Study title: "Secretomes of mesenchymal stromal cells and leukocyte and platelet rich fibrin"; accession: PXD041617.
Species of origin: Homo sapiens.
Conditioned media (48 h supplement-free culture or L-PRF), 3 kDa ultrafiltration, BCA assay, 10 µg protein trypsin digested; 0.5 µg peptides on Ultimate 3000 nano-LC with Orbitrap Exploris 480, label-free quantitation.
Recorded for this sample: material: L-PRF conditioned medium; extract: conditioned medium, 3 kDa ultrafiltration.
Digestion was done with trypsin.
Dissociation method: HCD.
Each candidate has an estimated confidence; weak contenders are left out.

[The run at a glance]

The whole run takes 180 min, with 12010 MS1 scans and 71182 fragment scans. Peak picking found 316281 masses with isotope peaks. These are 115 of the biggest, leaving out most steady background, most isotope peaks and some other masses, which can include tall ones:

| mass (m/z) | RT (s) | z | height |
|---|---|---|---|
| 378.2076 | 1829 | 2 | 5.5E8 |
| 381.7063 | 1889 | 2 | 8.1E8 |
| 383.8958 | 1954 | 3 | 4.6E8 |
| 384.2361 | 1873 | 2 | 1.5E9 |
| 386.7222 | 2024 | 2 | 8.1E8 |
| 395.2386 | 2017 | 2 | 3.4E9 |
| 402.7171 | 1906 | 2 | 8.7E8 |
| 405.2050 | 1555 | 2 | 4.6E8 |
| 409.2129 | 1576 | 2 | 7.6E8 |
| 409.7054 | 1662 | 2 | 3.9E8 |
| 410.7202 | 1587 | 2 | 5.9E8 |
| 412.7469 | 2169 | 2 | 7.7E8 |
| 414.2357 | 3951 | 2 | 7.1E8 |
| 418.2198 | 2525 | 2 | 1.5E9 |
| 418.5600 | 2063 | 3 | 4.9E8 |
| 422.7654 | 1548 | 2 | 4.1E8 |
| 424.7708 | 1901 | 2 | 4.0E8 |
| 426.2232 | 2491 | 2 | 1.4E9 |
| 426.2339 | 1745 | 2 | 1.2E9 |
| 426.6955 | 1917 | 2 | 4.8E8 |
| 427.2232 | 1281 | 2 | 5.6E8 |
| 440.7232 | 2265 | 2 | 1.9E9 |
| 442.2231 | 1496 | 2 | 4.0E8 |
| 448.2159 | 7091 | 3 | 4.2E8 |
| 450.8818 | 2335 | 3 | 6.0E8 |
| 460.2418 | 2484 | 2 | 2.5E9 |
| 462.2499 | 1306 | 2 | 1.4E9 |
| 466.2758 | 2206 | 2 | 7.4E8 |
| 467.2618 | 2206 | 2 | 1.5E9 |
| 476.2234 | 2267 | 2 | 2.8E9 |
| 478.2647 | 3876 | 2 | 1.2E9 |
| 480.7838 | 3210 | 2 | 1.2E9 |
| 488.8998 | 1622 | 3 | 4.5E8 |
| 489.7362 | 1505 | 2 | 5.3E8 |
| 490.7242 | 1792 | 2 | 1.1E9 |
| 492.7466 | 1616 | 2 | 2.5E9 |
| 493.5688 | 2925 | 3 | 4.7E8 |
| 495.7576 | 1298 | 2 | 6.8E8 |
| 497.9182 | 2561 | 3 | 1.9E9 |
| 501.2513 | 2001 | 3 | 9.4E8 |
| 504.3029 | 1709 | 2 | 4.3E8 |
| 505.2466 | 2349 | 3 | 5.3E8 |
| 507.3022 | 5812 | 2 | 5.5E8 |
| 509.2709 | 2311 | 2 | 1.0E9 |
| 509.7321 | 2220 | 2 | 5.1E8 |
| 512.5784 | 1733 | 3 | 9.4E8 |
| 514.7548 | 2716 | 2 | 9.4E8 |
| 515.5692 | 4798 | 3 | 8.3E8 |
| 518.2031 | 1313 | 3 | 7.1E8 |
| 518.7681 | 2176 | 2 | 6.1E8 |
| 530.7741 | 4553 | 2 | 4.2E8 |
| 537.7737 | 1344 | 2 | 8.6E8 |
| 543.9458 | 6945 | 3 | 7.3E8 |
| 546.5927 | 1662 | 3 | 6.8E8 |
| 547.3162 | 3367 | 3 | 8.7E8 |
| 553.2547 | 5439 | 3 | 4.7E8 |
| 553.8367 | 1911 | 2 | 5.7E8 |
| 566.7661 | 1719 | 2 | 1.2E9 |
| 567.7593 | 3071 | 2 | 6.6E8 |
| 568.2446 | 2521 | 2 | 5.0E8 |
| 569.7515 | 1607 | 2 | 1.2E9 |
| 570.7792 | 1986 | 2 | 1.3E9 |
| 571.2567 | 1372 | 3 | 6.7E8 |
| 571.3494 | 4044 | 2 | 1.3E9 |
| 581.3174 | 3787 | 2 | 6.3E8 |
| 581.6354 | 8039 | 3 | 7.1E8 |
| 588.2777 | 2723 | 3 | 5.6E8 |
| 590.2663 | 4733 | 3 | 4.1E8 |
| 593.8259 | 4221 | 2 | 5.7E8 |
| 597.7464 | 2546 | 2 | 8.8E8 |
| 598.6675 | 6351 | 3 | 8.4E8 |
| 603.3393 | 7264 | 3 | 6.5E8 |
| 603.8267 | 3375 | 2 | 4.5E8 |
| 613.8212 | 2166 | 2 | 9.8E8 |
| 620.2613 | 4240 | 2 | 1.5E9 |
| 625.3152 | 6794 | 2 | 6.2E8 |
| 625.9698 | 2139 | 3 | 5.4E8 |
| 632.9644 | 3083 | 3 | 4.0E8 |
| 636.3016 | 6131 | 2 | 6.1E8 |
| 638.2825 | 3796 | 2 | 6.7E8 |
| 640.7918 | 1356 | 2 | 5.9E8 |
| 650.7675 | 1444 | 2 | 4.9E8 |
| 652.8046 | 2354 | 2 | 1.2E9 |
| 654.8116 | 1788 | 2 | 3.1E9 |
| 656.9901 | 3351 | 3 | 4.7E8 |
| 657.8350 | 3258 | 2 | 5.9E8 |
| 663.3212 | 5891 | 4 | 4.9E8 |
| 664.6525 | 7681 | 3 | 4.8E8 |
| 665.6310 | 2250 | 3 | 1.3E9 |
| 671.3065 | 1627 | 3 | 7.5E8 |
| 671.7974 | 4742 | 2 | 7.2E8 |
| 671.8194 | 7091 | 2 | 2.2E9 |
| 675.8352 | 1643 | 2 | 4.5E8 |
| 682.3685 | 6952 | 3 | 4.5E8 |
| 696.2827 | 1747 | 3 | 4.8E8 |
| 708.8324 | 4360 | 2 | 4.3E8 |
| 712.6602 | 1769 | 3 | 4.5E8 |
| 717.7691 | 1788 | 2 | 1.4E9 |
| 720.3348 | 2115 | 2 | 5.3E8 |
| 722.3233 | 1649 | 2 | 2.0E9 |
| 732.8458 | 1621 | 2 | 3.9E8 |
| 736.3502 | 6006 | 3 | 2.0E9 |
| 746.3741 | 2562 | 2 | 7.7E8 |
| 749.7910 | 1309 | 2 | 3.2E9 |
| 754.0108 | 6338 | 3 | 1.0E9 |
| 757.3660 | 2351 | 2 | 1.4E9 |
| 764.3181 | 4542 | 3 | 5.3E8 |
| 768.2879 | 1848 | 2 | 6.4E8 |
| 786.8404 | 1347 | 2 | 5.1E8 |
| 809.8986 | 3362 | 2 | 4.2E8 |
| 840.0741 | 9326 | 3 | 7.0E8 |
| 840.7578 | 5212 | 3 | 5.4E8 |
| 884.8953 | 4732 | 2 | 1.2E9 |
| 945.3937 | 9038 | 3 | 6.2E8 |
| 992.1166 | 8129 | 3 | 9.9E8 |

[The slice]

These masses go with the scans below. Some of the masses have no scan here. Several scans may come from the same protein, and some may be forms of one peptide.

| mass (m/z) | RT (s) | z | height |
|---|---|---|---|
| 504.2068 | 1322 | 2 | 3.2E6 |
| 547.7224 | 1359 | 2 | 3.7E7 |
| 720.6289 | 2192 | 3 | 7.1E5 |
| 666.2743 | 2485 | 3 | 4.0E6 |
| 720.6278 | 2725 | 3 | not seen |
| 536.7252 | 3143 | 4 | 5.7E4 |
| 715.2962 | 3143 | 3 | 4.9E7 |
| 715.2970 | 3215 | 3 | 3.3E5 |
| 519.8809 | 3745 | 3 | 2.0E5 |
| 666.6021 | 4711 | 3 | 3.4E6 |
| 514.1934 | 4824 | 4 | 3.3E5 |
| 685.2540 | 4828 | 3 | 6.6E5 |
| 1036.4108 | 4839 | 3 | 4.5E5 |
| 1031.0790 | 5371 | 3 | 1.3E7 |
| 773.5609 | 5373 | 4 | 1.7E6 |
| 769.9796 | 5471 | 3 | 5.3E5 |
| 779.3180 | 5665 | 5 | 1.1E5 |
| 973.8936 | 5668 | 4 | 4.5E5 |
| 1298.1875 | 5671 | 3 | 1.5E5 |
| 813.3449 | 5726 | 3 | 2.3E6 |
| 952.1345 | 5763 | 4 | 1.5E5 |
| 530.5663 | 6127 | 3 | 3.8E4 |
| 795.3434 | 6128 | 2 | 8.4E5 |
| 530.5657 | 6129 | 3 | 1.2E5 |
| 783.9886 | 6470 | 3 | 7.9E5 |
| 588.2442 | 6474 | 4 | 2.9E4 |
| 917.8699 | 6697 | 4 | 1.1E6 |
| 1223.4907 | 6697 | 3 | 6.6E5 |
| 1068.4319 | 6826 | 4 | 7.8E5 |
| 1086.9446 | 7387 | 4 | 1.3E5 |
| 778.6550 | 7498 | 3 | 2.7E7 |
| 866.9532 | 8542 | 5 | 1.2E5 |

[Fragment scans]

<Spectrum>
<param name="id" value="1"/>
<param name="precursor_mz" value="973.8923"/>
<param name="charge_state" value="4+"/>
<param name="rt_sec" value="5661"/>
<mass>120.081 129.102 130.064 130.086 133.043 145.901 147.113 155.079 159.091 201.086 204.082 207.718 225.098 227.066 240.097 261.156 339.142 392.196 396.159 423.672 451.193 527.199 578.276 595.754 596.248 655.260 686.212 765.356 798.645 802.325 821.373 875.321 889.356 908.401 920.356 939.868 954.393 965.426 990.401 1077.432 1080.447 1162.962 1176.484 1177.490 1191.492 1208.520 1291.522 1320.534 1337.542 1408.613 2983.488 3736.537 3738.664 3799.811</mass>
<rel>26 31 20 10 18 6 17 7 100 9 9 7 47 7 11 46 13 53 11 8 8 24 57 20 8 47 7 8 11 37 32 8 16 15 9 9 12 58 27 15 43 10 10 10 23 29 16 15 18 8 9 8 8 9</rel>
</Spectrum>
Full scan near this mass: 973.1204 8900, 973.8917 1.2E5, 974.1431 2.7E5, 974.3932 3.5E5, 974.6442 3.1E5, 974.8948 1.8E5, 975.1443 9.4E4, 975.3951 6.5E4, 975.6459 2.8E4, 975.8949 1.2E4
Labelled peaks:
  147.113 y1
  261.156 y2
  392.196 y3
  578.276 y4
  821.373 y6
  908.401 y7
  965.426 y8
  1080.447 y9
  1208.520 y10
  1337.542 y11
  1408.613 y12
  225.098 b2
  339.142 b3
  396.159 b4
  527.199 b5
  655.260 b6
  802.325 b7
  889.356 b8
  990.401 b9
  1176.484 b10
  1291.522 b11
  875.321 b15++
  1077.432 b18++
  1162.962 b20++
  129.102 y1-H2O
  130.086 y1-NH3
  1191.492 y10-NH3
  595.754 y10-H2O++
  596.248 y10-NH3++
  1320.534 y11-NH3
  201.086 AE internal
  120.081 F immonium
  133.043 C(cam) immonium
  159.091 W immonium
  1177.490 b10 13C
Candidate sequences:
1. SHNGMQFSTWDNDNDKFEGNC[+57.0215]AEQDGSGWWMNK | 0.99
From: Fibrinogen gamma chain (FGG, P02679)

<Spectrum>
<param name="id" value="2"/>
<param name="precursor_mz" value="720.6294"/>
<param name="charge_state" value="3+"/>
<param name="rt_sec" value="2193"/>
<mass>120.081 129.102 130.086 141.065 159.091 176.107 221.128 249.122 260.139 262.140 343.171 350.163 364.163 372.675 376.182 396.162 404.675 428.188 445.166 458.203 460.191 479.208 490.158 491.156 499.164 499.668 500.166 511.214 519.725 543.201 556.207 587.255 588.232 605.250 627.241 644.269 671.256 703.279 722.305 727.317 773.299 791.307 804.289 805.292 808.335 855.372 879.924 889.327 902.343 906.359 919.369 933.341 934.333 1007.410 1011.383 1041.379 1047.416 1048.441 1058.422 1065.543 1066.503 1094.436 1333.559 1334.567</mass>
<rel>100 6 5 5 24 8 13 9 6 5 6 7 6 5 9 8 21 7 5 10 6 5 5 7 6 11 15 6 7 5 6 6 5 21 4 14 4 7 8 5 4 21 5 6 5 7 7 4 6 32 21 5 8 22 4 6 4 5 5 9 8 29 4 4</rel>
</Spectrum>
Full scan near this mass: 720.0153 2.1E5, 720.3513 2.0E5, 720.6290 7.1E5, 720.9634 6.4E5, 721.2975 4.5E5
Labelled peaks:
  262.140 y2
  376.182 y3
  605.250 y5
  906.359 y7
  1007.410 y8
  1094.436 y9
  249.122 b2
  587.255 b5
  644.269 b6
  791.307 b7
  396.162 b7++
  919.369 b8
  460.191 b8++
  129.102 y1-H2O
  130.086 y1-NH3
  588.232 y5-NH3
  889.327 y7-NH3
  445.166 y7-NH3++
  627.241 b6-NH3
  727.317 b7-CH4SO
  773.299 b7-H2O
  855.372 b8-CH4SO
  902.343 b8-NH3
  1048.441 b9-H2O
  221.128 a2
  120.081 F immonium
  159.091 W immonium
Candidate sequences:
1. FTSHNGM[+15.9949]QFSTWDNDNDK | 0.99
From: Fibrinogen gamma chain (FGG, P02679)

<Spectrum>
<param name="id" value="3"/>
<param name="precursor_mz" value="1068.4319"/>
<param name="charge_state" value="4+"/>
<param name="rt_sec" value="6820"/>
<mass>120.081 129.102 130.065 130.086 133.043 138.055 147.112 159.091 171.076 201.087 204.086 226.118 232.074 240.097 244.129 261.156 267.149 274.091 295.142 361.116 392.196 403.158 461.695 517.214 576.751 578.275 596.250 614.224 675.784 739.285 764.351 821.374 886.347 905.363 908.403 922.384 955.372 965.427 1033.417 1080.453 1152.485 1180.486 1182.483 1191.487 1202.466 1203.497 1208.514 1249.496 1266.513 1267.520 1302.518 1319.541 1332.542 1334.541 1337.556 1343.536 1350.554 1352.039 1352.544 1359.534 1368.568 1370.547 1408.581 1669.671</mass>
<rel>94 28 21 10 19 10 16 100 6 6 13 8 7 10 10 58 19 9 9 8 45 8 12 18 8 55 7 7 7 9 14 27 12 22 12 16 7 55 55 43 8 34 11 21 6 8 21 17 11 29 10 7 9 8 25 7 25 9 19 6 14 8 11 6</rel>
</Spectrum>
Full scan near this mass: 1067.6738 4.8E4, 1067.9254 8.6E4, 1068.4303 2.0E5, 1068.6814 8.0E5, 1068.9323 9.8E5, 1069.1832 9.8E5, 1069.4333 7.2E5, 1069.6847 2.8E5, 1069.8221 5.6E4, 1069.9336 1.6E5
Relative to scan 1, this peptide measures about 378.16 Da heavier. The peaks in common include scan 1's y3, y4, y6, y7, y8, y9, y10 and y11. Moved by the same mass: scan 1's b6 to 1033.417 (b9 here), b7 to 1180.486 (b10 here), b8 to 1267.520 (b11 here), b9 to 1368.568 (b12 here), b11 to 1669.671 (b14 here).
Labelled peaks:
  147.112 y1
  261.156 y2
  392.196 y3
  578.275 y4
  764.351 y5
  821.374 y6
  908.403 y7
  965.427 y8
  1080.453 y9
  1208.514 y10
  1337.556 y11
  1408.581 y12
  295.142 b2
  922.384 b8
  461.695 b8++
  1033.417 b9
  517.214 b9++
  1180.486 b10
  1267.520 b11
  1368.568 b12
  1669.671 b14
  1266.513 b21++
  1352.039 b23++
  129.102 y1-H2O
  130.086 y1-NH3
  244.129 y2-NH3
  1191.487 y10-NH3
  596.250 y10-NH3++
  1319.541 y11-H2O
  905.363 b8-NH3
  1249.496 b11-H2O
  1350.554 b12-H2O
  675.784 b12-H2O++
  1343.536 b23-NH3++
  267.149 a2
  1152.485 a10
  201.087 AE internal
  232.074 C[+57.0215]A internal
  361.116 C[+57.0215]AE internal
  403.158 TWD internal
  120.081 F immonium
  133.043 C(cam) immonium
  159.091 W immonium
  1352.544 b23++ 13C
Candidate sequences:
1. FFTSHNGMQ[-17.0265]FSTWDNDNDKFEGNC[+57.0215]AEQDGSGWWMNK | 0.65
2. FFTSHN[-17.0265]GMQFSTWDNDNDKFEGNC[+57.0215]AEQDGSGWWMNK | 0.10
The doubt is over which residue is modified.
From: Fibrinogen gamma chain (FGG, P02679), if the peptide is right

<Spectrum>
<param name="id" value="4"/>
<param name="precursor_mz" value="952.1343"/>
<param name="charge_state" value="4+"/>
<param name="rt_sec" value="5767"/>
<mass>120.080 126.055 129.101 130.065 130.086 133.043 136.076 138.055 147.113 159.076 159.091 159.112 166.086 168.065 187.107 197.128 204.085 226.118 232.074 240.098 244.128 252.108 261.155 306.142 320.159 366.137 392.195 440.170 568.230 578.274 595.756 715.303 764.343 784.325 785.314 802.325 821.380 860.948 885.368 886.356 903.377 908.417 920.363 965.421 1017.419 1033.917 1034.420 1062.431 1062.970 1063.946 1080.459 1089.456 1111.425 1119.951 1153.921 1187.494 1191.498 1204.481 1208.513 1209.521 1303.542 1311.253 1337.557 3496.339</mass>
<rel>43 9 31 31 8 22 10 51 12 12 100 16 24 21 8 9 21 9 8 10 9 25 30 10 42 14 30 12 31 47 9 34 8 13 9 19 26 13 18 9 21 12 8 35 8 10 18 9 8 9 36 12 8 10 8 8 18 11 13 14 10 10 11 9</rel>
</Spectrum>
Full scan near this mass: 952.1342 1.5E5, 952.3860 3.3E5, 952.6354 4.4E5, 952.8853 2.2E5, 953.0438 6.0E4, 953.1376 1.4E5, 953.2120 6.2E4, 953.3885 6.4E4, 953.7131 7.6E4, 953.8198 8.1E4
Relative to scan 1, the neutral mass is about 87.03 Da lighter. Recurring here: scan 1's y3, y4, y6, y7, y8, y9, y10 and y11. Shifted by that mass: scan 1's b3 to 252.108 (b2 here), b5 to 440.170 (b4 here), b6 to 568.230 (b5 here), b7 to 715.303 (b6 here), b8 to 802.325 (b7 here).
Labelled peaks:
  147.113 y1
  261.155 y2
  392.195 y3
  578.274 y4
  764.343 y5
  821.380 y6
  908.417 y7
  965.421 y8
  1080.459 y9
  1208.513 y10
  1337.557 y11
  252.108 b2
  440.170 b4
  568.230 b5
  715.303 b6
  802.325 b7
  903.377 b8
  1089.456 b9
  1204.481 b10
  1033.917 b17++
  1062.431 b18++
  129.101 y1-H2O
  130.086 y1-NH3
  244.128 y2-NH3
  1191.498 y10-NH3
  595.756 y10-H2O++
  1063.946 y18-NH3++
  784.325 b7-H2O
  785.314 b7-NH3
  885.368 b8-H2O
  886.356 b8-NH3
  232.074 C[+57.0215]A internal
  120.080 F immonium
  133.043 C(cam) immonium
  159.091 W immonium
  1034.420 b17++ 13C
  1209.521 y10 13C
Candidate sequences:
1. HNGMQFSTWDNDNDKFEGNC[+57.0215]AEQDGSGWWMNK | 0.99
From: Fibrinogen gamma chain (FGG, P02679)

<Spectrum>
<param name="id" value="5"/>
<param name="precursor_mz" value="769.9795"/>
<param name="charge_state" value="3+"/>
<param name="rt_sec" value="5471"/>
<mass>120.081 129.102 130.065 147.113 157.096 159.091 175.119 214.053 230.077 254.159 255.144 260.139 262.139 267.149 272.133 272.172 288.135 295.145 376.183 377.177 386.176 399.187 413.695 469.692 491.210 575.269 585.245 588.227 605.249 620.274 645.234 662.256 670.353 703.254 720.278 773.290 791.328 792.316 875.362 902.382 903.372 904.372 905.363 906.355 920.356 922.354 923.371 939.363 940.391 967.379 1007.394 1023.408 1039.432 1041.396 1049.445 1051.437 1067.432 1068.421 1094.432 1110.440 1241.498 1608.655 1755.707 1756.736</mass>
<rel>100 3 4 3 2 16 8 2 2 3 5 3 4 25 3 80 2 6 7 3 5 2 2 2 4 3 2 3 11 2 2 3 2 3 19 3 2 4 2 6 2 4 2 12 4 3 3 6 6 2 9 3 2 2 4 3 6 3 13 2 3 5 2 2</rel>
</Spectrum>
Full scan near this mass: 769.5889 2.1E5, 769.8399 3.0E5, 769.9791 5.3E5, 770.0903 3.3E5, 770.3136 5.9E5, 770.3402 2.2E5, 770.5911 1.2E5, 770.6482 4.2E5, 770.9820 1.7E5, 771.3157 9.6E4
Compared with scan 2, this peptide measures about 148.05 Da heavier. The peaks in common include scan 2's y2, y3, y5, y7, y8 and y9. Moved by the same mass: that scan's b6 to 792.316 (b7 here), b7 to 939.363 (b8 here), b8 to 1067.432 (b9 here).
Labelled peaks:
  147.113 y1
  262.139 y2
  376.183 y3
  491.210 y4
  605.249 y5
  720.278 y6
  906.355 y7
  1007.394 y8
  1094.432 y9
  1241.498 y10
  295.145 b2
  620.274 b5
  792.316 b7
  939.363 b8
  1067.432 b9
  129.102 y1-H2O
  588.227 y5-NH3
  703.254 y6-NH3
  875.362 b8-CH4SO
  922.354 b8-NH3
  267.149 a2
  1039.432 a9
  230.077 DN internal
  260.139 TW-CO internal
  288.135 TW internal
  120.081 F immonium
  159.091 W immonium
Candidate sequences:
1. FFTSHN[+0.9840]GM[+15.9949]QFSTWDNDNDK | 0.95
From: Fibrinogen gamma chain (FGG, P02679)

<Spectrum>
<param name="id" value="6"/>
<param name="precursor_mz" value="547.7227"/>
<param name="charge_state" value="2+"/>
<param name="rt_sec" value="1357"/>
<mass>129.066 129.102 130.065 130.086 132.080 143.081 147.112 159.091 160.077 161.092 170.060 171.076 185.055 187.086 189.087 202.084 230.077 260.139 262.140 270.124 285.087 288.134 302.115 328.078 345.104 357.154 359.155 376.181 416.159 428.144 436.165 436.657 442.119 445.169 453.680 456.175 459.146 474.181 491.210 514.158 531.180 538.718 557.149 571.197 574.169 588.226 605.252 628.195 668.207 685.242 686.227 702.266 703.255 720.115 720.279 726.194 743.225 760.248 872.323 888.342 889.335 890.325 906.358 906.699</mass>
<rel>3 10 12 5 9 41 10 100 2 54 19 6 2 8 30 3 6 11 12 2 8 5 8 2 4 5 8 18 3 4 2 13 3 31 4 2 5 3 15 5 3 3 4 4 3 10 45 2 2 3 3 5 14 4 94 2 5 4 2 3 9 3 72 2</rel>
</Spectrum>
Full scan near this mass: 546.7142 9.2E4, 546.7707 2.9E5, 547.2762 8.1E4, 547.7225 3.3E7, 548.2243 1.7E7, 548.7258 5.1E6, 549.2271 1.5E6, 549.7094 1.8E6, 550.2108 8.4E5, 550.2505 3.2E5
Relative to scan 2, this peptide measures about 1065.44 Da lighter. The peaks in common include that scan's y2, y3, y5 and y7.
Labelled peaks:
  147.112 y1
  262.140 y2
  376.181 y3
  491.210 y4
  605.252 y5
  720.279 y6
  906.358 y7
  453.680 y7++
  189.087 b2
  129.102 y1-H2O
  130.086 y1-NH3
  359.155 y3-NH3
  474.181 y4-NH3
  588.226 y5-NH3
  702.266 y6-H2O
  703.255 y6-NH3
  888.342 y7-H2O
  889.335 y7-NH3
  445.169 y7-NH3++
  171.076 b2-H2O
  357.154 b3-H2O
  161.092 a2
  538.718 p-H2O++
  230.077 DN internal
  260.139 TW-CO internal
  270.124 TW-H2O internal
  288.134 TW internal
  302.115 WD internal
  345.104 DND internal
  416.159 WDN internal
  459.146 DNDN internal
  531.180 WDND internal
  159.091 W immonium
Candidate sequences:
1. STWDNDNDK | 0.99
From: Fibrinogen gamma chain (FGG, P02679)

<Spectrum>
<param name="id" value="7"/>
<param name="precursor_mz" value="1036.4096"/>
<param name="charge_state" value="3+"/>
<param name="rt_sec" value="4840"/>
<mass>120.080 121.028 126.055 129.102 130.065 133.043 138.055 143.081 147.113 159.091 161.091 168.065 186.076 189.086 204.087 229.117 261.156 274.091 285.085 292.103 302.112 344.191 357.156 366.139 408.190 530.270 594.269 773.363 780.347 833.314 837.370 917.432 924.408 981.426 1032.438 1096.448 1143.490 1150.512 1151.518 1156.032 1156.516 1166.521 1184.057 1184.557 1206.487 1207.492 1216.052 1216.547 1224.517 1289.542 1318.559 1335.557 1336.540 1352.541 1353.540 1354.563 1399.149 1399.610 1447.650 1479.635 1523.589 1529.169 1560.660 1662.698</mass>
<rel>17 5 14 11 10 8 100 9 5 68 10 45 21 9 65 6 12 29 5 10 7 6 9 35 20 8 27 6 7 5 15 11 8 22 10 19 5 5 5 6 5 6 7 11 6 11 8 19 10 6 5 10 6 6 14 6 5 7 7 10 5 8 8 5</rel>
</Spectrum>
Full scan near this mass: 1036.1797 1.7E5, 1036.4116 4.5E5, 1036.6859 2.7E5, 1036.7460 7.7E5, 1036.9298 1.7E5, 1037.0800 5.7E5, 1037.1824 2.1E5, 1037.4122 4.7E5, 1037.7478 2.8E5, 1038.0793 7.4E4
Labelled peaks:
  147.113 y1
  261.156 y2
  408.190 y3
  594.269 y4
  780.347 y5
  837.370 y6
  924.408 y7
  981.426 y8
  1096.448 y9
  1224.517 y10
  1353.540 y11
  189.086 b2
  833.314 b7
  1352.541 b11
  1523.589 b13
  129.102 y1-H2O
  344.191 y3-CH4SO
  530.270 y4-CH4SO
  1207.492 y10-NH3
  1335.557 y11-H2O
  1336.540 y11-NH3
  357.156 b3-H2O
  1206.487 b10-NH3
  161.091 a2
  120.080 F immonium
  133.043 C(cam) immonium
  159.091 W immonium
Candidate sequences:
1. STWDNDNDKFEGNC[+57.0215]AEQDGSGWWM[+15.9949]NK | 0.98
From: Fibrinogen gamma chain (FGG, P02679)

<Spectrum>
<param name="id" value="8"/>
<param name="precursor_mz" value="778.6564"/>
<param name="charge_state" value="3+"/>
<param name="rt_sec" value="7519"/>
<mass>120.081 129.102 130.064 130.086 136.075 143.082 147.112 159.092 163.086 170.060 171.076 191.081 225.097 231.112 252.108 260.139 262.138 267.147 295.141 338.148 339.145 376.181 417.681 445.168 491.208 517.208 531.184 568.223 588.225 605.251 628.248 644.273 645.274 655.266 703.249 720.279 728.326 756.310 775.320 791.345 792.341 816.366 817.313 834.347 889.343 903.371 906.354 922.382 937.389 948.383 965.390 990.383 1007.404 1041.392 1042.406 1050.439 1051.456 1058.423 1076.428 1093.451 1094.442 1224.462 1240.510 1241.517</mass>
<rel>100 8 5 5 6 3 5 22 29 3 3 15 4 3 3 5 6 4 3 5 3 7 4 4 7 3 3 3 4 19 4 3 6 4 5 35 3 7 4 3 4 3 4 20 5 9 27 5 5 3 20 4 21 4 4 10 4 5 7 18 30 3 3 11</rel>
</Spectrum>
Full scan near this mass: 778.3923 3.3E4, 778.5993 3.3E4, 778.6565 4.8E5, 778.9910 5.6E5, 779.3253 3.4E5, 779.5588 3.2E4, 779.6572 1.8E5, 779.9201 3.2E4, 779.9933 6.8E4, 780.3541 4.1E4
Against scan 6, this peptide measures about 1239.52 Da heavier. The peaks in common include that scan's y1, y2, y3, y4, y5, y6 and y7.
Labelled peaks:
  147.112 y1
  262.138 y2
  376.181 y3
  491.208 y4
  605.251 y5
  720.279 y6
  906.354 y7
  1007.404 y8
  1094.442 y9
  1241.517 y10
  948.383 y16++
  191.081 b1
  338.148 b2
  834.347 b7
  417.681 b7++
  965.390 b8
  1093.451 b9
  1240.510 b10
  922.382 b15++
  129.102 y1-H2O
  130.086 y1-NH3
  588.225 y5-NH3
  703.249 y6-NH3
  445.168 y7-NH3++
  990.383 y8-NH3
  1224.462 y10-NH3
  645.274 b5-H2O
  1076.428 b9-NH3
  655.266 b11-H2O++
  163.086 a1
  225.097 SH internal
  252.108 HN internal
  531.184 WDND internal
  120.081 F immonium
  159.092 W immonium
Candidate sequences:
1. [+43.0058]-FFTSHNGMQFSTWDNDNDK | 0.90
From: Fibrinogen gamma chain (FGG, P02679)

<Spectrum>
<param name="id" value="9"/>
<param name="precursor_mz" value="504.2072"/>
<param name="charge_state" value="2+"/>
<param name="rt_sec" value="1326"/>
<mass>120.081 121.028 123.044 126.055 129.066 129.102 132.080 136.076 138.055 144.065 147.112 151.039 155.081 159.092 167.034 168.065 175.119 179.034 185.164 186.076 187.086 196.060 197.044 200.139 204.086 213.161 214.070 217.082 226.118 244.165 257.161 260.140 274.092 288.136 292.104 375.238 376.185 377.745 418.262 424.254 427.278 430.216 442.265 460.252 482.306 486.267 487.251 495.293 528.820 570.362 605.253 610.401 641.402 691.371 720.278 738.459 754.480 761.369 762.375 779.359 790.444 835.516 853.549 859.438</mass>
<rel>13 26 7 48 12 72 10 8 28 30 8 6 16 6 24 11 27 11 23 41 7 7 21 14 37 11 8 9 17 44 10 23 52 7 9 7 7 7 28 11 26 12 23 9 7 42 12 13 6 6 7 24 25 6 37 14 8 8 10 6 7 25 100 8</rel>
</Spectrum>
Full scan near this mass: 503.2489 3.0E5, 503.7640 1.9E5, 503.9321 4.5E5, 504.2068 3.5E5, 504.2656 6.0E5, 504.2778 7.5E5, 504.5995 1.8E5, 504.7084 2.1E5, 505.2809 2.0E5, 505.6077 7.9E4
Labelled peaks:
  147.112 y1
  376.185 y3
  605.253 y5
  720.278 y6
  288.136 b2
  129.102 y1-H2O
  260.140 a2
  159.092 W immonium
Candidate sequences:
1. TWDNDNDK | 0.50
From: Fibrinogen gamma chain (FGG, P02679), if the peptide is right

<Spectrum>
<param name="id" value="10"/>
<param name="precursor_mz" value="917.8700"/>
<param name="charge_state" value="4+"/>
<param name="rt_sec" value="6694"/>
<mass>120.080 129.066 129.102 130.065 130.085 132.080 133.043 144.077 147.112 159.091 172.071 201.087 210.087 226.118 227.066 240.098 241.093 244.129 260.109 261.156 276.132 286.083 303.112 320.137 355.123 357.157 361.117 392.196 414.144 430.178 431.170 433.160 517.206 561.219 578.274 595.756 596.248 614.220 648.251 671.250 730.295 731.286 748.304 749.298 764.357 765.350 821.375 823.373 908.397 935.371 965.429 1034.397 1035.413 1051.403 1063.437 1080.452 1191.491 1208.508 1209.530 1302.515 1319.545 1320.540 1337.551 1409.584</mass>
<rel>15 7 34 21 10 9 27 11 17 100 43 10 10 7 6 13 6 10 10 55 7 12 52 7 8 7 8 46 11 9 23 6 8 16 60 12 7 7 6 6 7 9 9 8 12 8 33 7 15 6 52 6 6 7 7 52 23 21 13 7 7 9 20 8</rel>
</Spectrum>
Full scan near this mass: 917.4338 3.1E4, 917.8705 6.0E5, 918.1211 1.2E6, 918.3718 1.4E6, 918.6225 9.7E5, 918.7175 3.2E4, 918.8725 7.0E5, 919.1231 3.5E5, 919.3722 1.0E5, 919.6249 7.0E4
Relative to scan 4, this peptide measures about 137.06 Da lighter. The peaks in common include scan 4's y3, y4, y5, y6, y8, y9, y10 and y11. Moved by the same mass: that scan's b4 to 303.112 (b3 here), b5 to 431.170 (b4 here).
Labelled peaks:
  147.112 y1
  261.156 y2
  392.196 y3
  578.274 y4
  764.357 y5
  821.375 y6
  965.429 y8
  1080.452 y9
  1208.508 y10
  1337.551 y11
  172.071 b2
  303.112 b3
  431.170 b4
  129.102 y1-H2O
  130.085 y1-NH3
  244.129 y2-NH3
  1063.437 y9-NH3
  1191.491 y10-NH3
  595.756 y10-H2O++
  596.248 y10-NH3++
  1319.545 y11-H2O
  1320.540 y11-NH3
  286.083 b3-NH3
  414.144 b4-NH3
  748.304 b7-H2O
  749.298 b7-NH3
  935.371 b8-NH3
  144.077 a2
  201.087 AE internal
  276.132 QF internal
  361.117 C[+57.0215]AE internal
  517.206 TWDN internal
  120.080 F immonium
  133.043 C(cam) immonium
  159.091 W immonium
Candidate sequences:
1. NGMQFSTWDNDNDKFEGNC[+57.0215]AEQDGSGWWMNK | 0.90
From: Fibrinogen gamma chain (FGG, P02679)

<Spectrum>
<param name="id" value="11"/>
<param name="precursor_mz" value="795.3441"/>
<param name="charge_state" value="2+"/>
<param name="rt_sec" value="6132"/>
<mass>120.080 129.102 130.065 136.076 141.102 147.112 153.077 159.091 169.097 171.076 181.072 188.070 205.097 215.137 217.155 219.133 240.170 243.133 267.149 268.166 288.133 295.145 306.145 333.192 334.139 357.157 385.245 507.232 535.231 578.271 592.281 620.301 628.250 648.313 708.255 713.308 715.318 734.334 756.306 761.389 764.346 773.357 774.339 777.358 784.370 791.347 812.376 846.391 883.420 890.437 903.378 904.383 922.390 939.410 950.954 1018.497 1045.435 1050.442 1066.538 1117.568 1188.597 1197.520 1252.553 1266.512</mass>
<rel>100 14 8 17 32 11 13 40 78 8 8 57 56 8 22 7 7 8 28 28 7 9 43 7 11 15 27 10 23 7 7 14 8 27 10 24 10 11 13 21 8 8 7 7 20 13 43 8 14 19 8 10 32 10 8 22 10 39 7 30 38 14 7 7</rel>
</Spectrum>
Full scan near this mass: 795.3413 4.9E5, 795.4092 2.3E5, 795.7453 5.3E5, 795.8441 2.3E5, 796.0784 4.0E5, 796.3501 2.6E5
Labelled peaks:
  205.097 y1
  306.145 y2
  295.145 b2
  734.334 b6
  791.347 b7
  922.390 b8
  1050.442 b9
  1197.520 b10
  288.133 y2-H2O
  713.308 y12-NH3++
  904.383 b8-H2O
  267.149 a2
  120.080 F immonium
  159.091 W immonium
Candidate sequences:
1. FFTSHNGMQFSTW | 0.99
From: Fibrinogen gamma chain (FGG, P02679)

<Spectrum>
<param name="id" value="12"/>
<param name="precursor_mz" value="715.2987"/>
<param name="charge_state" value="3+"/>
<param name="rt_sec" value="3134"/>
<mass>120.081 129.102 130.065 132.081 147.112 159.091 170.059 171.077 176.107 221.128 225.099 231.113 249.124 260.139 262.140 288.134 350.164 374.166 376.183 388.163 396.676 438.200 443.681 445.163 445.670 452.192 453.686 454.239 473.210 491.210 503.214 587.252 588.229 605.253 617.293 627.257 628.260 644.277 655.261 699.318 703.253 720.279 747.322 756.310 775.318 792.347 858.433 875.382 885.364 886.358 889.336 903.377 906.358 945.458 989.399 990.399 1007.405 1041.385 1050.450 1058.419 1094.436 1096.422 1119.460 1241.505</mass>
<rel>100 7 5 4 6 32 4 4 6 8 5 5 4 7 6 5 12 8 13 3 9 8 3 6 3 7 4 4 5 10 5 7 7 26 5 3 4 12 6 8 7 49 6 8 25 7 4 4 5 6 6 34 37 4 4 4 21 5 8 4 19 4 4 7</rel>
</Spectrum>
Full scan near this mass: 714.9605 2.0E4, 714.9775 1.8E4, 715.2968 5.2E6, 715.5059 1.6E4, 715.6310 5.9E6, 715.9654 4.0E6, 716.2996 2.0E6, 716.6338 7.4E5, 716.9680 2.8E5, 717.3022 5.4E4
Compared with scan 2, this peptide measures about 15.99 Da lighter. Recurring here: scan 2's b5, b6, y2, y3, y5, y7, y8 and y9. Moved by the same mass, divided by the ion's charge: scan 2's b7 to 775.318, b7++ to 388.163, b8 to 903.377, b8++ to 452.192.
Labelled peaks:
  147.112 y1
  262.140 y2
  376.183 y3
  491.210 y4
  605.253 y5
  720.279 y6
  906.358 y7
  453.686 y7++
  1007.405 y8
  1094.436 y9
  1241.505 y10
  249.124 b2
  473.210 b4
  587.252 b5
  644.277 b6
  775.318 b7
  388.163 b7++
  903.377 b8
  452.192 b8++
  1050.450 b9
  129.102 y1-H2O
  588.229 y5-NH3
  703.253 y6-NH3
  889.336 y7-NH3
  989.399 y8-H2O
  231.113 b2-H2O
  627.257 b6-NH3
  885.364 b8-H2O
  886.358 b8-NH3
  443.681 b8-NH3++
  1119.460 b10-H2O
  221.128 a2
  747.322 a7
  875.382 a8
  225.099 SH internal
  260.139 TW-CO internal
  288.134 TW internal
  120.081 F immonium
  159.091 W immonium
  990.399 y8-H2O 13C
Candidate sequences:
1. FTSHNGMQFSTWDNDNDK | 0.99
From: Fibrinogen gamma chain (FGG, P02679)

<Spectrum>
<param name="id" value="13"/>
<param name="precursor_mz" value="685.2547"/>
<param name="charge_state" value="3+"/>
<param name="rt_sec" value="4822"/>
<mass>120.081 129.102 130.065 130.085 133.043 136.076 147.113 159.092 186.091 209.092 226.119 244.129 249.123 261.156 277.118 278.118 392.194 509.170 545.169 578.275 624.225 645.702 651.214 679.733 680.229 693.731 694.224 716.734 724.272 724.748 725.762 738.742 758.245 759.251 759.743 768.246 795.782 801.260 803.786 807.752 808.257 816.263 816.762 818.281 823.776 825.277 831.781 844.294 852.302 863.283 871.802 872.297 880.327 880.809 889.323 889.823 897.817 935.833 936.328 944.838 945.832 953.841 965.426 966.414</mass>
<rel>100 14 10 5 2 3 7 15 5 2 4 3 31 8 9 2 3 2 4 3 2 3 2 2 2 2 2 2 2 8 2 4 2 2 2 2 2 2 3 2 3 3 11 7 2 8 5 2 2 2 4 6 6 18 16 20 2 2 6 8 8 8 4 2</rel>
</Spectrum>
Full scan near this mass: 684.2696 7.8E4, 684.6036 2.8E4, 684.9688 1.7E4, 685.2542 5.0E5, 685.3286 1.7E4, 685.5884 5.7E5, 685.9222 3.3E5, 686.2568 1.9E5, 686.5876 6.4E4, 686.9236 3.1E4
Relative to scan 10, the neutral mass is about 1614.71 Da lighter. The peaks in common include scan 10's y1, y2, y3, y4 and y8.
Labelled peaks:
  147.113 y1
  261.156 y2
  392.194 y3
  578.275 y4
  965.426 y8
  803.786 y13++
  889.323 y15++
  953.841 y16++
  277.118 b2
  129.102 y1-H2O
  130.085 y1-NH3
  244.129 y2-NH3
  852.302 y14-NH3++
  880.809 y15-NH3++
  944.838 y16-H2O++
  249.123 a2
  120.081 F immonium
  133.043 C(cam) immonium
  159.092 W immonium
  889.823 y15++ 13C
Candidate sequences:
1. FEGNC[+57.0215]AEQDGSGWWMNK with a calcium ion in place of two protons (+37.947 Da) (unlocalised) | 0.90
From: Fibrinogen gamma chain (FGG, P02679)

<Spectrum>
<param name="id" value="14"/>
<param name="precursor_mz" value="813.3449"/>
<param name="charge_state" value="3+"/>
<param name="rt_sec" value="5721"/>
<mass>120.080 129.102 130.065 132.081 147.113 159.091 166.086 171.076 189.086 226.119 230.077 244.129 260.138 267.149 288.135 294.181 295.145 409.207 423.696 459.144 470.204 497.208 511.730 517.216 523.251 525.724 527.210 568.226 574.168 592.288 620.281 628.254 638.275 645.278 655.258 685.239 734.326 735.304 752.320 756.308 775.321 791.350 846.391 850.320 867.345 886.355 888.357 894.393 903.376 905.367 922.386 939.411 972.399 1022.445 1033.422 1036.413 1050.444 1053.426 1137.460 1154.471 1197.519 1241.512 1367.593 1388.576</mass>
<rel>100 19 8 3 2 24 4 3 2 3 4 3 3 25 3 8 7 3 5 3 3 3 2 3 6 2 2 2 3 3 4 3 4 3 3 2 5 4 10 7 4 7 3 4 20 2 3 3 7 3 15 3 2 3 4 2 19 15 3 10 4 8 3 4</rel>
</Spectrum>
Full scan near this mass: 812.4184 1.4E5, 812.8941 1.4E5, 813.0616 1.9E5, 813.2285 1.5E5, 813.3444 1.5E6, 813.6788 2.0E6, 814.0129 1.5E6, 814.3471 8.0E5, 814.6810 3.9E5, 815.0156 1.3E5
Against scan 11, the neutral mass is about 848.34 Da heavier. Recurring here: that scan's b2, b6, b7, b8, b9 and b10. Shifted by that mass: that scan's y1 to 1053.426 (y8 here), y2 to 1154.471 (y9 here).
Labelled peaks:
  166.086 y1
  294.181 y2
  409.207 y3
  523.251 y4
  638.275 y5
  752.320 y6
  867.345 y7
  1053.426 y8
  527.210 y8++
  1154.471 y9
  1241.512 y10
  1388.576 y11
  295.145 b2
  620.281 b5
  734.326 b6
  791.350 b7
  922.386 b8
  1050.444 b9
  525.724 b9++
  1197.519 b10
  850.320 y7-NH3
  905.367 b8-NH3
  1033.422 b9-NH3
  517.216 b9-NH3++
  1367.593 b12-H2O
  267.149 a2
  592.288 a5
  894.393 a8
  1022.445 a9
  171.076 TS-H2O internal
  189.086 TS internal
  230.077 DN internal
  244.129 DK internal
  260.138 TW-CO internal
  288.135 TW internal
  459.144 DNDN internal
  120.080 F immonium
  159.091 W immonium
Candidate sequences:
1. FFTSHNGMQFSTWDNDNDKF | 0.99
From: Fibrinogen gamma chain (FGG, P02679)

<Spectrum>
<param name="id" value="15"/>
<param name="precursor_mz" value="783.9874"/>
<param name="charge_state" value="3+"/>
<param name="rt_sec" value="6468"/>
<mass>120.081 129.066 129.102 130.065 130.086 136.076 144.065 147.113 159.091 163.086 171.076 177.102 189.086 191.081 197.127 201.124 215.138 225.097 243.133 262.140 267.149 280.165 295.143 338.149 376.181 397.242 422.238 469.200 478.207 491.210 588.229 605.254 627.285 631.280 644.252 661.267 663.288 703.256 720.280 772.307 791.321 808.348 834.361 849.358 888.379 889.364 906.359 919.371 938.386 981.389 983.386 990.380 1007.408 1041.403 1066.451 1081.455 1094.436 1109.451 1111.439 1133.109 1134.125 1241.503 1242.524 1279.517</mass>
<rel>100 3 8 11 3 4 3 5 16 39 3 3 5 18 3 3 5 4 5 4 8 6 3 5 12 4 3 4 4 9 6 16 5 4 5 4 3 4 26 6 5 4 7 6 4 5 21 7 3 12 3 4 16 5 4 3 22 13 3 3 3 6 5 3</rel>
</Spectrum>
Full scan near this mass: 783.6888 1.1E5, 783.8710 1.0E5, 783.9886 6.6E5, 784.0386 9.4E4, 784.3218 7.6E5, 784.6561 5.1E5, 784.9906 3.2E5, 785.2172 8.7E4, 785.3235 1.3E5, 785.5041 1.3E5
Compared with scan 8, this peptide measures about 15.99 Da heavier. Recurring here: that scan's y3, y4, y5, y6, y7, y8, y9 and y10. Moved by the same mass: that scan's b8 to 981.389, b9 to 1109.451.
Labelled peaks:
  147.113 y1
  262.140 y2
  376.181 y3
  491.210 y4
  605.254 y5
  720.280 y6
  906.359 y7
  1007.408 y8
  1094.436 y9
  1241.503 y10
  191.081 b1
  338.149 b2
  663.288 b5
  834.361 b7
  981.389 b8
  1109.451 b9
  129.102 y1-H2O
  130.086 y1-NH3
  588.229 y5-NH3
  703.256 y6-NH3
  990.380 y8-NH3
  163.086 a1
  1081.455 a9
  171.076 TS-H2O internal
  189.086 TS internal
  225.097 SH internal
  120.081 F immonium
  159.091 W immonium
Candidate sequences:
1. [+43.0058]-FFTSHNGM[+15.9949]QFSTWDNDNDK | 0.90
From: Fibrinogen gamma chain (FGG, P02679)

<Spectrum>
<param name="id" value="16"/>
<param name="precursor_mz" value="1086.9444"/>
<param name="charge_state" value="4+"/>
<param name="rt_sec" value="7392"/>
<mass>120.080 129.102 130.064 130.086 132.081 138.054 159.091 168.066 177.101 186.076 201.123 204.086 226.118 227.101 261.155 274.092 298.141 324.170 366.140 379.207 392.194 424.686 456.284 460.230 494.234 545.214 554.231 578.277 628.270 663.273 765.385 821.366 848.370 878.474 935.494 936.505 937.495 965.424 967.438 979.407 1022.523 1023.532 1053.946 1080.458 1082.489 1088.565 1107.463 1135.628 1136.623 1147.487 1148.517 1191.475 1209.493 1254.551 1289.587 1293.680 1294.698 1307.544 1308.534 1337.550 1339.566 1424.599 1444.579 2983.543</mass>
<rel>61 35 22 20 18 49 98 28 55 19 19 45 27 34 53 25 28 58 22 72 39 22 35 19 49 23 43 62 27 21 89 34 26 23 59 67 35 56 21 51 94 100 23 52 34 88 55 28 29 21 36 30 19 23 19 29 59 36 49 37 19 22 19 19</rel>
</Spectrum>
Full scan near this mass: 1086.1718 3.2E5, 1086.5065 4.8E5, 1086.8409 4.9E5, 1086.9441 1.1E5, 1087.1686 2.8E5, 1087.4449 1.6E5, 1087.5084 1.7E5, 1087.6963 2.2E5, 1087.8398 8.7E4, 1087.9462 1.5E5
Labelled peaks:
  261.155 y2
  392.194 y3
  578.277 y4
  821.366 y6
  965.424 y8
  1080.458 y9
  1337.550 y11
  848.370 b7
  424.686 b7++
  979.407 b8
  1107.463 b9
  554.231 b9++
  1254.551 b10
  129.102 y1-H2O
  130.086 y1-NH3
  1191.475 y10-NH3
  1424.599 b12-H2O
  120.080 F immonium
  159.091 W immonium
Candidate sequences:
1. FFTSH[+57.0215]NGMQFSTWDNDNDKFEGNC[+57.0215]AEQDGSGWWMNK | 0.25
2. [+57.0215]-FFTSHNGMQFSTWDNDNDKFEGNC[+57.0215]AEQDGSGWWMNK | 0.10
The doubt is over which residue is modified.
From: Fibrinogen gamma chain (FGG, P02679), if the peptide is right

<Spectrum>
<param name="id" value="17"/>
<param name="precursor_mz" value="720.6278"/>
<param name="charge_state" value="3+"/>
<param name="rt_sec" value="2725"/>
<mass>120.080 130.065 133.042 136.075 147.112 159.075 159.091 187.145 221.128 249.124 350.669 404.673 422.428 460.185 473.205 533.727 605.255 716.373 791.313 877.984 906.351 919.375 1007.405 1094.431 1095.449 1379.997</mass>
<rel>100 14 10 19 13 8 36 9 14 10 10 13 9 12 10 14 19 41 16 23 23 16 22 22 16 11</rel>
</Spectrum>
Same precursor as scan 2, but 9 min later. The peaks in common include that scan's b2, b7, b8, b8++, y5, y7, y8 and y9.
Labelled peaks:
  147.112 y1
  605.255 y5
  906.351 y7
  1007.405 y8
  1094.431 y9
  249.124 b2
  473.205 b4
  791.313 b7
  919.375 b8
  460.185 b8++
  533.727 b9++
  221.128 a2
  120.080 F immonium
  159.091 W immonium
Candidate sequences:
1. FTSHNGM[+15.9949]QFSTWDNDNDK | 0.95
2. FTSH[+15.9949]NGMQFSTWDNDNDK | 0.05
The doubt is over which residue is modified.
From: Fibrinogen gamma chain (FGG, P02679)

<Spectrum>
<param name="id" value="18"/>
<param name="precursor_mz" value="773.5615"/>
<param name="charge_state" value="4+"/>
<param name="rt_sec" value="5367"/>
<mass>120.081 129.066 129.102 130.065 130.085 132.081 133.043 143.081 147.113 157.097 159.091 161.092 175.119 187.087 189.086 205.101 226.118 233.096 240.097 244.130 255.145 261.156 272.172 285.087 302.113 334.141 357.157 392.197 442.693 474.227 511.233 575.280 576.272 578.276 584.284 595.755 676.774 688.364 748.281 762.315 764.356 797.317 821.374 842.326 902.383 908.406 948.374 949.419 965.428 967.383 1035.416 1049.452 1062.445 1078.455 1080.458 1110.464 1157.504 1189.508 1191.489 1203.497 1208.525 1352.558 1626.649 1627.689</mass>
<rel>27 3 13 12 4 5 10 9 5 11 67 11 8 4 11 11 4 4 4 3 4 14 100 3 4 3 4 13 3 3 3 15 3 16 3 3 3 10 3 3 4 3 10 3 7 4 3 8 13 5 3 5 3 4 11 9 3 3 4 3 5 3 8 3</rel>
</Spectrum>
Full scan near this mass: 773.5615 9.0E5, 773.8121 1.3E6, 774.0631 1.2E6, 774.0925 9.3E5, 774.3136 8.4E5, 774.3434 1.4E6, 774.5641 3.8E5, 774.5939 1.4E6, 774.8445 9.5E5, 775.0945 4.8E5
Against scan 7, this peptide measures about 15.99 Da lighter. Recurring here: that scan's b2, b11, y1 and y2. Shifted by that mass: scan 7's y3 to 392.197, y4 to 578.276, y5 to 764.356, y6 to 821.374, y7 to 908.406.
Labelled peaks:
  147.113 y1
  261.156 y2
  392.197 y3
  578.276 y4
  764.356 y5
  821.374 y6
  908.406 y7
  965.428 y8
  1080.458 y9
  1208.525 y10
  189.086 b2
  1352.558 b11
  676.774 b11++
  762.315 b13++
  842.326 b14++
  129.102 y1-H2O
  130.085 y1-NH3
  244.130 y2-NH3
  1062.445 y9-H2O
  1191.489 y10-NH3
  595.755 y10-H2O++
  357.157 b3-H2O
  161.092 a2
  302.113 WD internal
  334.141 FEG internal
  120.081 F immonium
  133.043 C(cam) immonium
  159.091 W immonium
Candidate sequences:
1. STWDNDNDKFEGNC[+57.0215]AEQDGSGWWMNK | 0.99
From: Fibrinogen gamma chain (FGG, P02679)

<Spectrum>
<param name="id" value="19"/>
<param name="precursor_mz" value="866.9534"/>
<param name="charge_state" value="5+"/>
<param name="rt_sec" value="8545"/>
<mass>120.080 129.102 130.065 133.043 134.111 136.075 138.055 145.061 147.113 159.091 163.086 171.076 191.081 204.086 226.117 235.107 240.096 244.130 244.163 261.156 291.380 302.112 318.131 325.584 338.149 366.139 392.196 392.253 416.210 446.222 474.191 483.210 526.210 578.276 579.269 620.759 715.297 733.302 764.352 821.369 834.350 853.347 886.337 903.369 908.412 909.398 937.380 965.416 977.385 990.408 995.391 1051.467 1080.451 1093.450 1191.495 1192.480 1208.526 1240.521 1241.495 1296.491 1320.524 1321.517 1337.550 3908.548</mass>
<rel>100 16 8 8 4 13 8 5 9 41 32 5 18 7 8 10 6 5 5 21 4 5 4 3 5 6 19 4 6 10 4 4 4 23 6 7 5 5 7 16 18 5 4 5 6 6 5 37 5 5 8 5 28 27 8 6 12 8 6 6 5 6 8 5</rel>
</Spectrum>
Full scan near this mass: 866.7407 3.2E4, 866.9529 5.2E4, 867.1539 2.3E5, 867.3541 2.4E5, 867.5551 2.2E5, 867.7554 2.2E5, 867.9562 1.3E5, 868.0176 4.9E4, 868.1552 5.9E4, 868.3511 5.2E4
Labelled peaks:
  147.113 y1
  261.156 y2
  392.196 y3
  578.276 y4
  764.352 y5
  821.369 y6
  908.412 y7
  965.416 y8
  483.210 y8++
  1080.451 y9
  1208.526 y10
  1337.550 y11
  715.297 y18+++
  191.081 b1
  338.149 b2
  834.350 b7
  1093.450 b9
  1240.521 b10
  620.759 b10++
  129.102 y1-H2O
  244.130 y2-NH3
  1191.495 y10-NH3
  1320.524 y11-NH3
  474.191 b8-H2O++
  163.086 a1
  145.061 GS internal
  235.107 FS internal
  302.112 WD internal
  120.080 F immonium
  133.043 C(cam) immonium
  159.091 W immonium
  1321.517 y11-NH3 13C
Candidate sequences:
1. [+43.0058]-FFTSHNGMQFSTWDNDNDKFEGNC[+57.0215]AEQDGSGWWMNK | 0.40
From: Fibrinogen gamma chain (FGG, P02679), if the peptide is right

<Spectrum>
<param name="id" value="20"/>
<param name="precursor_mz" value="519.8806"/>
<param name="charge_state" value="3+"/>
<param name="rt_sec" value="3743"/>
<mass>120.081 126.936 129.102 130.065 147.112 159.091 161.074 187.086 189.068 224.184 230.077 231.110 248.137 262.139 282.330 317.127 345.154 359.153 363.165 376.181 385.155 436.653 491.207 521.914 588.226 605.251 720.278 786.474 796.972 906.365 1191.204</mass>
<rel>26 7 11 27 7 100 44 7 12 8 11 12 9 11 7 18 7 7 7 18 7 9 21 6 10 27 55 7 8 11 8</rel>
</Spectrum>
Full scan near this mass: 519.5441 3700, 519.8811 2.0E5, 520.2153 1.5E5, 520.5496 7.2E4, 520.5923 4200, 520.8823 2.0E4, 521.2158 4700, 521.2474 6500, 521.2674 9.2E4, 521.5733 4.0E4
Relative to scan 6, the neutral mass is about 463.19 Da heavier. The peaks in common include scan 6's y1, y2, y3, y4, y5 and y6.
Labelled peaks:
  147.112 y1
  262.139 y2
  376.181 y3
  491.207 y4
  605.251 y5
  720.278 y6
  189.068 b2
  317.127 b3
  129.102 y1-H2O
  359.153 y3-NH3
  588.226 y5-NH3
  161.074 a2
  230.077 DN internal
  345.154 QFS-H2O internal
  363.165 QFS internal
  120.081 F immonium
  159.091 W immonium
Candidate sequences:
1. GMQFSTWDNDNDK | 0.99
From: Fibrinogen gamma chain (FGG, P02679)

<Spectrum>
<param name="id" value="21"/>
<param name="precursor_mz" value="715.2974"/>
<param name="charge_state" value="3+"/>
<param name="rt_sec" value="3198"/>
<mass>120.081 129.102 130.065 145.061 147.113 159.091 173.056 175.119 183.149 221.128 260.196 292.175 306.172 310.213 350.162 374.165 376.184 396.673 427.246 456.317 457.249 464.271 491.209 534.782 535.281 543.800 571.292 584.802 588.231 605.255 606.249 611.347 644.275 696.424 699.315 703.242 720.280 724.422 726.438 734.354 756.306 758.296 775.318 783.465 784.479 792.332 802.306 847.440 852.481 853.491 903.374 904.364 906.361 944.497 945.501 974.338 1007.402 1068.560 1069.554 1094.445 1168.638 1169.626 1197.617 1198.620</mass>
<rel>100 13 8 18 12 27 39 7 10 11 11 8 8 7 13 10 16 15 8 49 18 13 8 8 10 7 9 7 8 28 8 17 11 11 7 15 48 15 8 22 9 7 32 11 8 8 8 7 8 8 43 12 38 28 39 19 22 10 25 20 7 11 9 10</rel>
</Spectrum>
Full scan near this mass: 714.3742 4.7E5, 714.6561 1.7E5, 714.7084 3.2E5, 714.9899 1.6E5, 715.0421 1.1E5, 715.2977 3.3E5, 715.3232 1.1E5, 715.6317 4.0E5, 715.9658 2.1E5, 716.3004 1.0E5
The same precursor as scan 12. Recurring here: scan 12's y1, y3, y4, y5, y6, y7, y8 and y9.
Labelled peaks:
  147.113 y1
  376.184 y3
  491.209 y4
  605.255 y5
  720.280 y6
  906.361 y7
  1007.402 y8
  1094.445 y9
  644.275 b6
  775.318 b7
  903.374 b8
  129.102 y1-H2O
  588.231 y5-NH3
  703.242 y6-NH3
  758.296 b7-NH3
  221.128 a2
  120.081 F immonium
  159.091 W immonium
Candidate sequences:
1. FTSHNGMQFSTWDNDNDK | 0.99
From: Fibrinogen gamma chain (FGG, P02679)

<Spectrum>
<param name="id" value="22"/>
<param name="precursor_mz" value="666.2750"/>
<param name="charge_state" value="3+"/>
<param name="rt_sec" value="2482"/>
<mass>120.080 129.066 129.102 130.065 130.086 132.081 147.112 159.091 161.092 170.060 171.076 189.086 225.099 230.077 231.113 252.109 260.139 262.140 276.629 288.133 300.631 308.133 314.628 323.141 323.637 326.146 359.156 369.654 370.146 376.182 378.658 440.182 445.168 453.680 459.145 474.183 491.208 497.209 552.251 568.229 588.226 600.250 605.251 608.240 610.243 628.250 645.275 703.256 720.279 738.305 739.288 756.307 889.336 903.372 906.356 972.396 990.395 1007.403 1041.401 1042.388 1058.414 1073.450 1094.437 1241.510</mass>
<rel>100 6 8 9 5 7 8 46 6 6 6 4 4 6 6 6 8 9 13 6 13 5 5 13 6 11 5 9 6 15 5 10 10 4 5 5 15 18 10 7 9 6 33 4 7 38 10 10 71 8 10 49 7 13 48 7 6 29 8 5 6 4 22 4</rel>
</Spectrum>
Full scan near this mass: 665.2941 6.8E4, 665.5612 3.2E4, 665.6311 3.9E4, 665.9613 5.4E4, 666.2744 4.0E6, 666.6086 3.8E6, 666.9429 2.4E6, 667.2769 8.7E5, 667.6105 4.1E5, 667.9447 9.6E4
Compared with scan 21, this peptide measures about 147.07 Da lighter. Shared peaks include scan 21's y1, y3, y4, y5, y6, y7, y8 and y9. Shifted by that mass: that scan's b6 to 497.209 (b5 here), b7 to 628.250 (b6 here), b8 to 756.307 (b7 here).
Labelled peaks:
  147.112 y1
  262.140 y2
  376.182 y3
  491.208 y4
  605.251 y5
  720.279 y6
  906.356 y7
  453.680 y7++
  1007.403 y8
  1094.437 y9
  1241.510 y10
  189.086 b2
  326.146 b3
  497.209 b5
  628.250 b6
  314.628 b6++
  756.307 b7
  378.658 b7++
  903.372 b8
  129.102 y1-H2O
  130.086 y1-NH3
  359.156 y3-NH3
  474.183 y4-NH3
  588.226 y5-NH3
  703.256 y6-NH3
  889.336 y7-NH3
  445.168 y7-NH3++
  171.076 b2-H2O
  308.133 b3-H2O
  610.243 b6-H2O
  739.288 b7-NH3
  369.654 b7-H2O++
  370.146 b7-NH3++
  972.396 b9-H2O
  1073.450 b10-H2O
  161.092 a2
  600.250 a6
  225.099 SH internal
  230.077 DN internal
  252.109 HN internal
  260.139 TW-CO internal
  288.133 TW internal
  459.145 DNDN internal
  120.080 F immonium
  159.091 W immonium
Candidate sequences:
1. TSHNGMQFSTWDNDNDK | 0.99
From: Fibrinogen gamma chain (FGG, P02679)

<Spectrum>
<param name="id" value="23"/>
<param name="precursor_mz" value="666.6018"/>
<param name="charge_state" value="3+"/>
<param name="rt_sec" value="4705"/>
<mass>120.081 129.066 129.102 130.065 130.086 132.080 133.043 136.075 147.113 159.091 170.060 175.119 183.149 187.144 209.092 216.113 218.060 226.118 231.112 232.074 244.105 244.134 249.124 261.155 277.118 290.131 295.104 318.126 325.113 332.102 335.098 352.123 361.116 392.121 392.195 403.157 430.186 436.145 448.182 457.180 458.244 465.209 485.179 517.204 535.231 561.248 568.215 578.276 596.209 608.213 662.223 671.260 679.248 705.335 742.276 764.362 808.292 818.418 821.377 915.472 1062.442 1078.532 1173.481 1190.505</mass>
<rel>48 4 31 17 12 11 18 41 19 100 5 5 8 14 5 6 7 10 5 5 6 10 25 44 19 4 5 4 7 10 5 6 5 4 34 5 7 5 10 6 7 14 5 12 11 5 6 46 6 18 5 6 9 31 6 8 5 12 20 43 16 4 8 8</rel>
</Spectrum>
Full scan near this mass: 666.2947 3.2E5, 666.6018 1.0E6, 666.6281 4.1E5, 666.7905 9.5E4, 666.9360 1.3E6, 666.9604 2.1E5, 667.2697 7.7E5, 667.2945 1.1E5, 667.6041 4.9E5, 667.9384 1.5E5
Labelled peaks:
  147.113 y1
  261.155 y2
  392.195 y3
  578.276 y4
  764.362 y5
  821.377 y6
  1062.442 y9
  1190.505 y10
  277.118 b2
  448.182 b4
  608.213 b5
  679.248 b6
  808.292 b7
  129.102 y1-H2O
  130.086 y1-NH3
  561.248 y4-NH3
  1173.481 y10-NH3
  662.223 b6-NH3
  249.124 a2
  232.074 C[+57.0215]A internal
  290.131 WM-CO internal
  318.126 WM internal
  332.102 GNC[+57.0215] internal
  361.116 C[+57.0215]AE internal
  430.186 GWW internal
  120.081 F immonium
  133.043 C(cam) immonium
  159.091 W immonium
Candidate sequences:
1. FEGNC[+57.0215]AEQD[-18.0106]GSGWWMNK | 0.50
2. FEGNC[+57.0215]AEQDGS[-18.0106]GWWMNK | 0.40
The doubt is over which residue is modified.
From: Fibrinogen gamma chain (FGG, P02679)

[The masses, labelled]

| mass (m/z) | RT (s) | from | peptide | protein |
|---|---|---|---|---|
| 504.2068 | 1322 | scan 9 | TWDNDNDK (only a guess) | FGG, if the peptide is right |
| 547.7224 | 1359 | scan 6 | STWDNDNDK | FGG |
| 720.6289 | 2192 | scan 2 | FTSHNGM[+15.9949]QFSTWDNDNDK | FGG |
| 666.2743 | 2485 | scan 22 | TSHNGMQFSTWDNDNDK | FGG |
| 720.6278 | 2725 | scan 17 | FTSHNGM[+15.9949]QFSTWDNDNDK (site uncertain) | FGG |
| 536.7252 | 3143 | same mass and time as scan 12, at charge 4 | FTSHNGMQFSTWDNDNDK | FGG |
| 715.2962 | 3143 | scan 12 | FTSHNGMQFSTWDNDNDK | FGG |
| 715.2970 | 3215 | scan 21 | FTSHNGMQFSTWDNDNDK | FGG |
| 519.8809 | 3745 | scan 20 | GMQFSTWDNDNDK | FGG |
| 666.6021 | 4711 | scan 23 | FEGNC[+57.0215]AEQD[-18.0106]GSGWWMNK (site uncertain) | FGG |
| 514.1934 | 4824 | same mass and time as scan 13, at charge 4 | FEGNC[+57.0215]AEQDGSGWWMNK plus a calcium ion in place of two protons (+37.947 Da), site not determined | FGG |
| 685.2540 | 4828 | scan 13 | FEGNC[+57.0215]AEQDGSGWWMNK plus a calcium ion in place of two protons (+37.947 Da), site not determined | FGG |
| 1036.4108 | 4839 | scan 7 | STWDNDNDKFEGNC[+57.0215]AEQDGSGWWM[+15.9949]NK | FGG |
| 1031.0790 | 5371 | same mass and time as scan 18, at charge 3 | STWDNDNDKFEGNC[+57.0215]AEQDGSGWWMNK | FGG |
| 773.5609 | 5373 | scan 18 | STWDNDNDKFEGNC[+57.0215]AEQDGSGWWMNK | FGG |
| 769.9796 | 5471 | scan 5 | FFTSHN[+0.9840]GM[+15.9949]QFSTWDNDNDK | FGG |
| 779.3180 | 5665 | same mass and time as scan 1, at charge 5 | SHNGMQFSTWDNDNDKFEGNC[+57.0215]AEQDGSGWWMNK | FGG |
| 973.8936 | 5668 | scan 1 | SHNGMQFSTWDNDNDKFEGNC[+57.0215]AEQDGSGWWMNK | FGG |
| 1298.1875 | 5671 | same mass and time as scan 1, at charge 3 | SHNGMQFSTWDNDNDKFEGNC[+57.0215]AEQDGSGWWMNK | FGG |
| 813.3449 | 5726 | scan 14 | FFTSHNGMQFSTWDNDNDKF | FGG |
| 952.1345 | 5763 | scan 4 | HNGMQFSTWDNDNDKFEGNC[+57.0215]AEQDGSGWWMNK | FGG |
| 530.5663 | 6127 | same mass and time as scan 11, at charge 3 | FFTSHNGMQFSTW | FGG |
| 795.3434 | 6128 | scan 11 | FFTSHNGMQFSTW | FGG |
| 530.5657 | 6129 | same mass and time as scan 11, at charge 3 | FFTSHNGMQFSTW | FGG |
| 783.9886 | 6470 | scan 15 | [+43.0058]-FFTSHNGM[+15.9949]QFSTWDNDNDK | FGG |
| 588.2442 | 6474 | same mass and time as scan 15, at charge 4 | [+43.0058]-FFTSHNGM[+15.9949]QFSTWDNDNDK | FGG |
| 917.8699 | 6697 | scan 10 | NGMQFSTWDNDNDKFEGNC[+57.0215]AEQDGSGWWMNK | FGG |
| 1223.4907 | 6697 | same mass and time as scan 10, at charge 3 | NGMQFSTWDNDNDKFEGNC[+57.0215]AEQDGSGWWMNK | FGG |
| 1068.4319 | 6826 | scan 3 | FFTSHNGMQ[-17.0265]FSTWDNDNDKFEGNC[+57.0215]AEQDGSGWWMNK (uncertain) | FGG, if the peptide is right |
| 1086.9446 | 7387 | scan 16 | FFTSH[+57.0215]NGMQFSTWDNDNDKFEGNC[+57.0215]AEQDGSGWWMNK (only a guess) | FGG, if the peptide is right |
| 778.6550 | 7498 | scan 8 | [+43.0058]-FFTSHNGMQFSTWDNDNDK | FGG |
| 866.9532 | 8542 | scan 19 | [+43.0058]-FFTSHNGMQFSTWDNDNDKFEGNC[+57.0215]AEQDGSGWWMNK (only a guess) | FGG, if the peptide is right |

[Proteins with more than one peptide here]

- Scans 1, 2, 4, 5, 6, 7, 8, 10, 11, 12, 13, 14, 15, 17, 18, 20, 21, 22 and 23: 12 peptides of Fibrinogen gamma chain (FGG, P02679). These scans cover residues 329-364 of its 453 residues. Scans 3, 9, 16 and 19 may belong here too.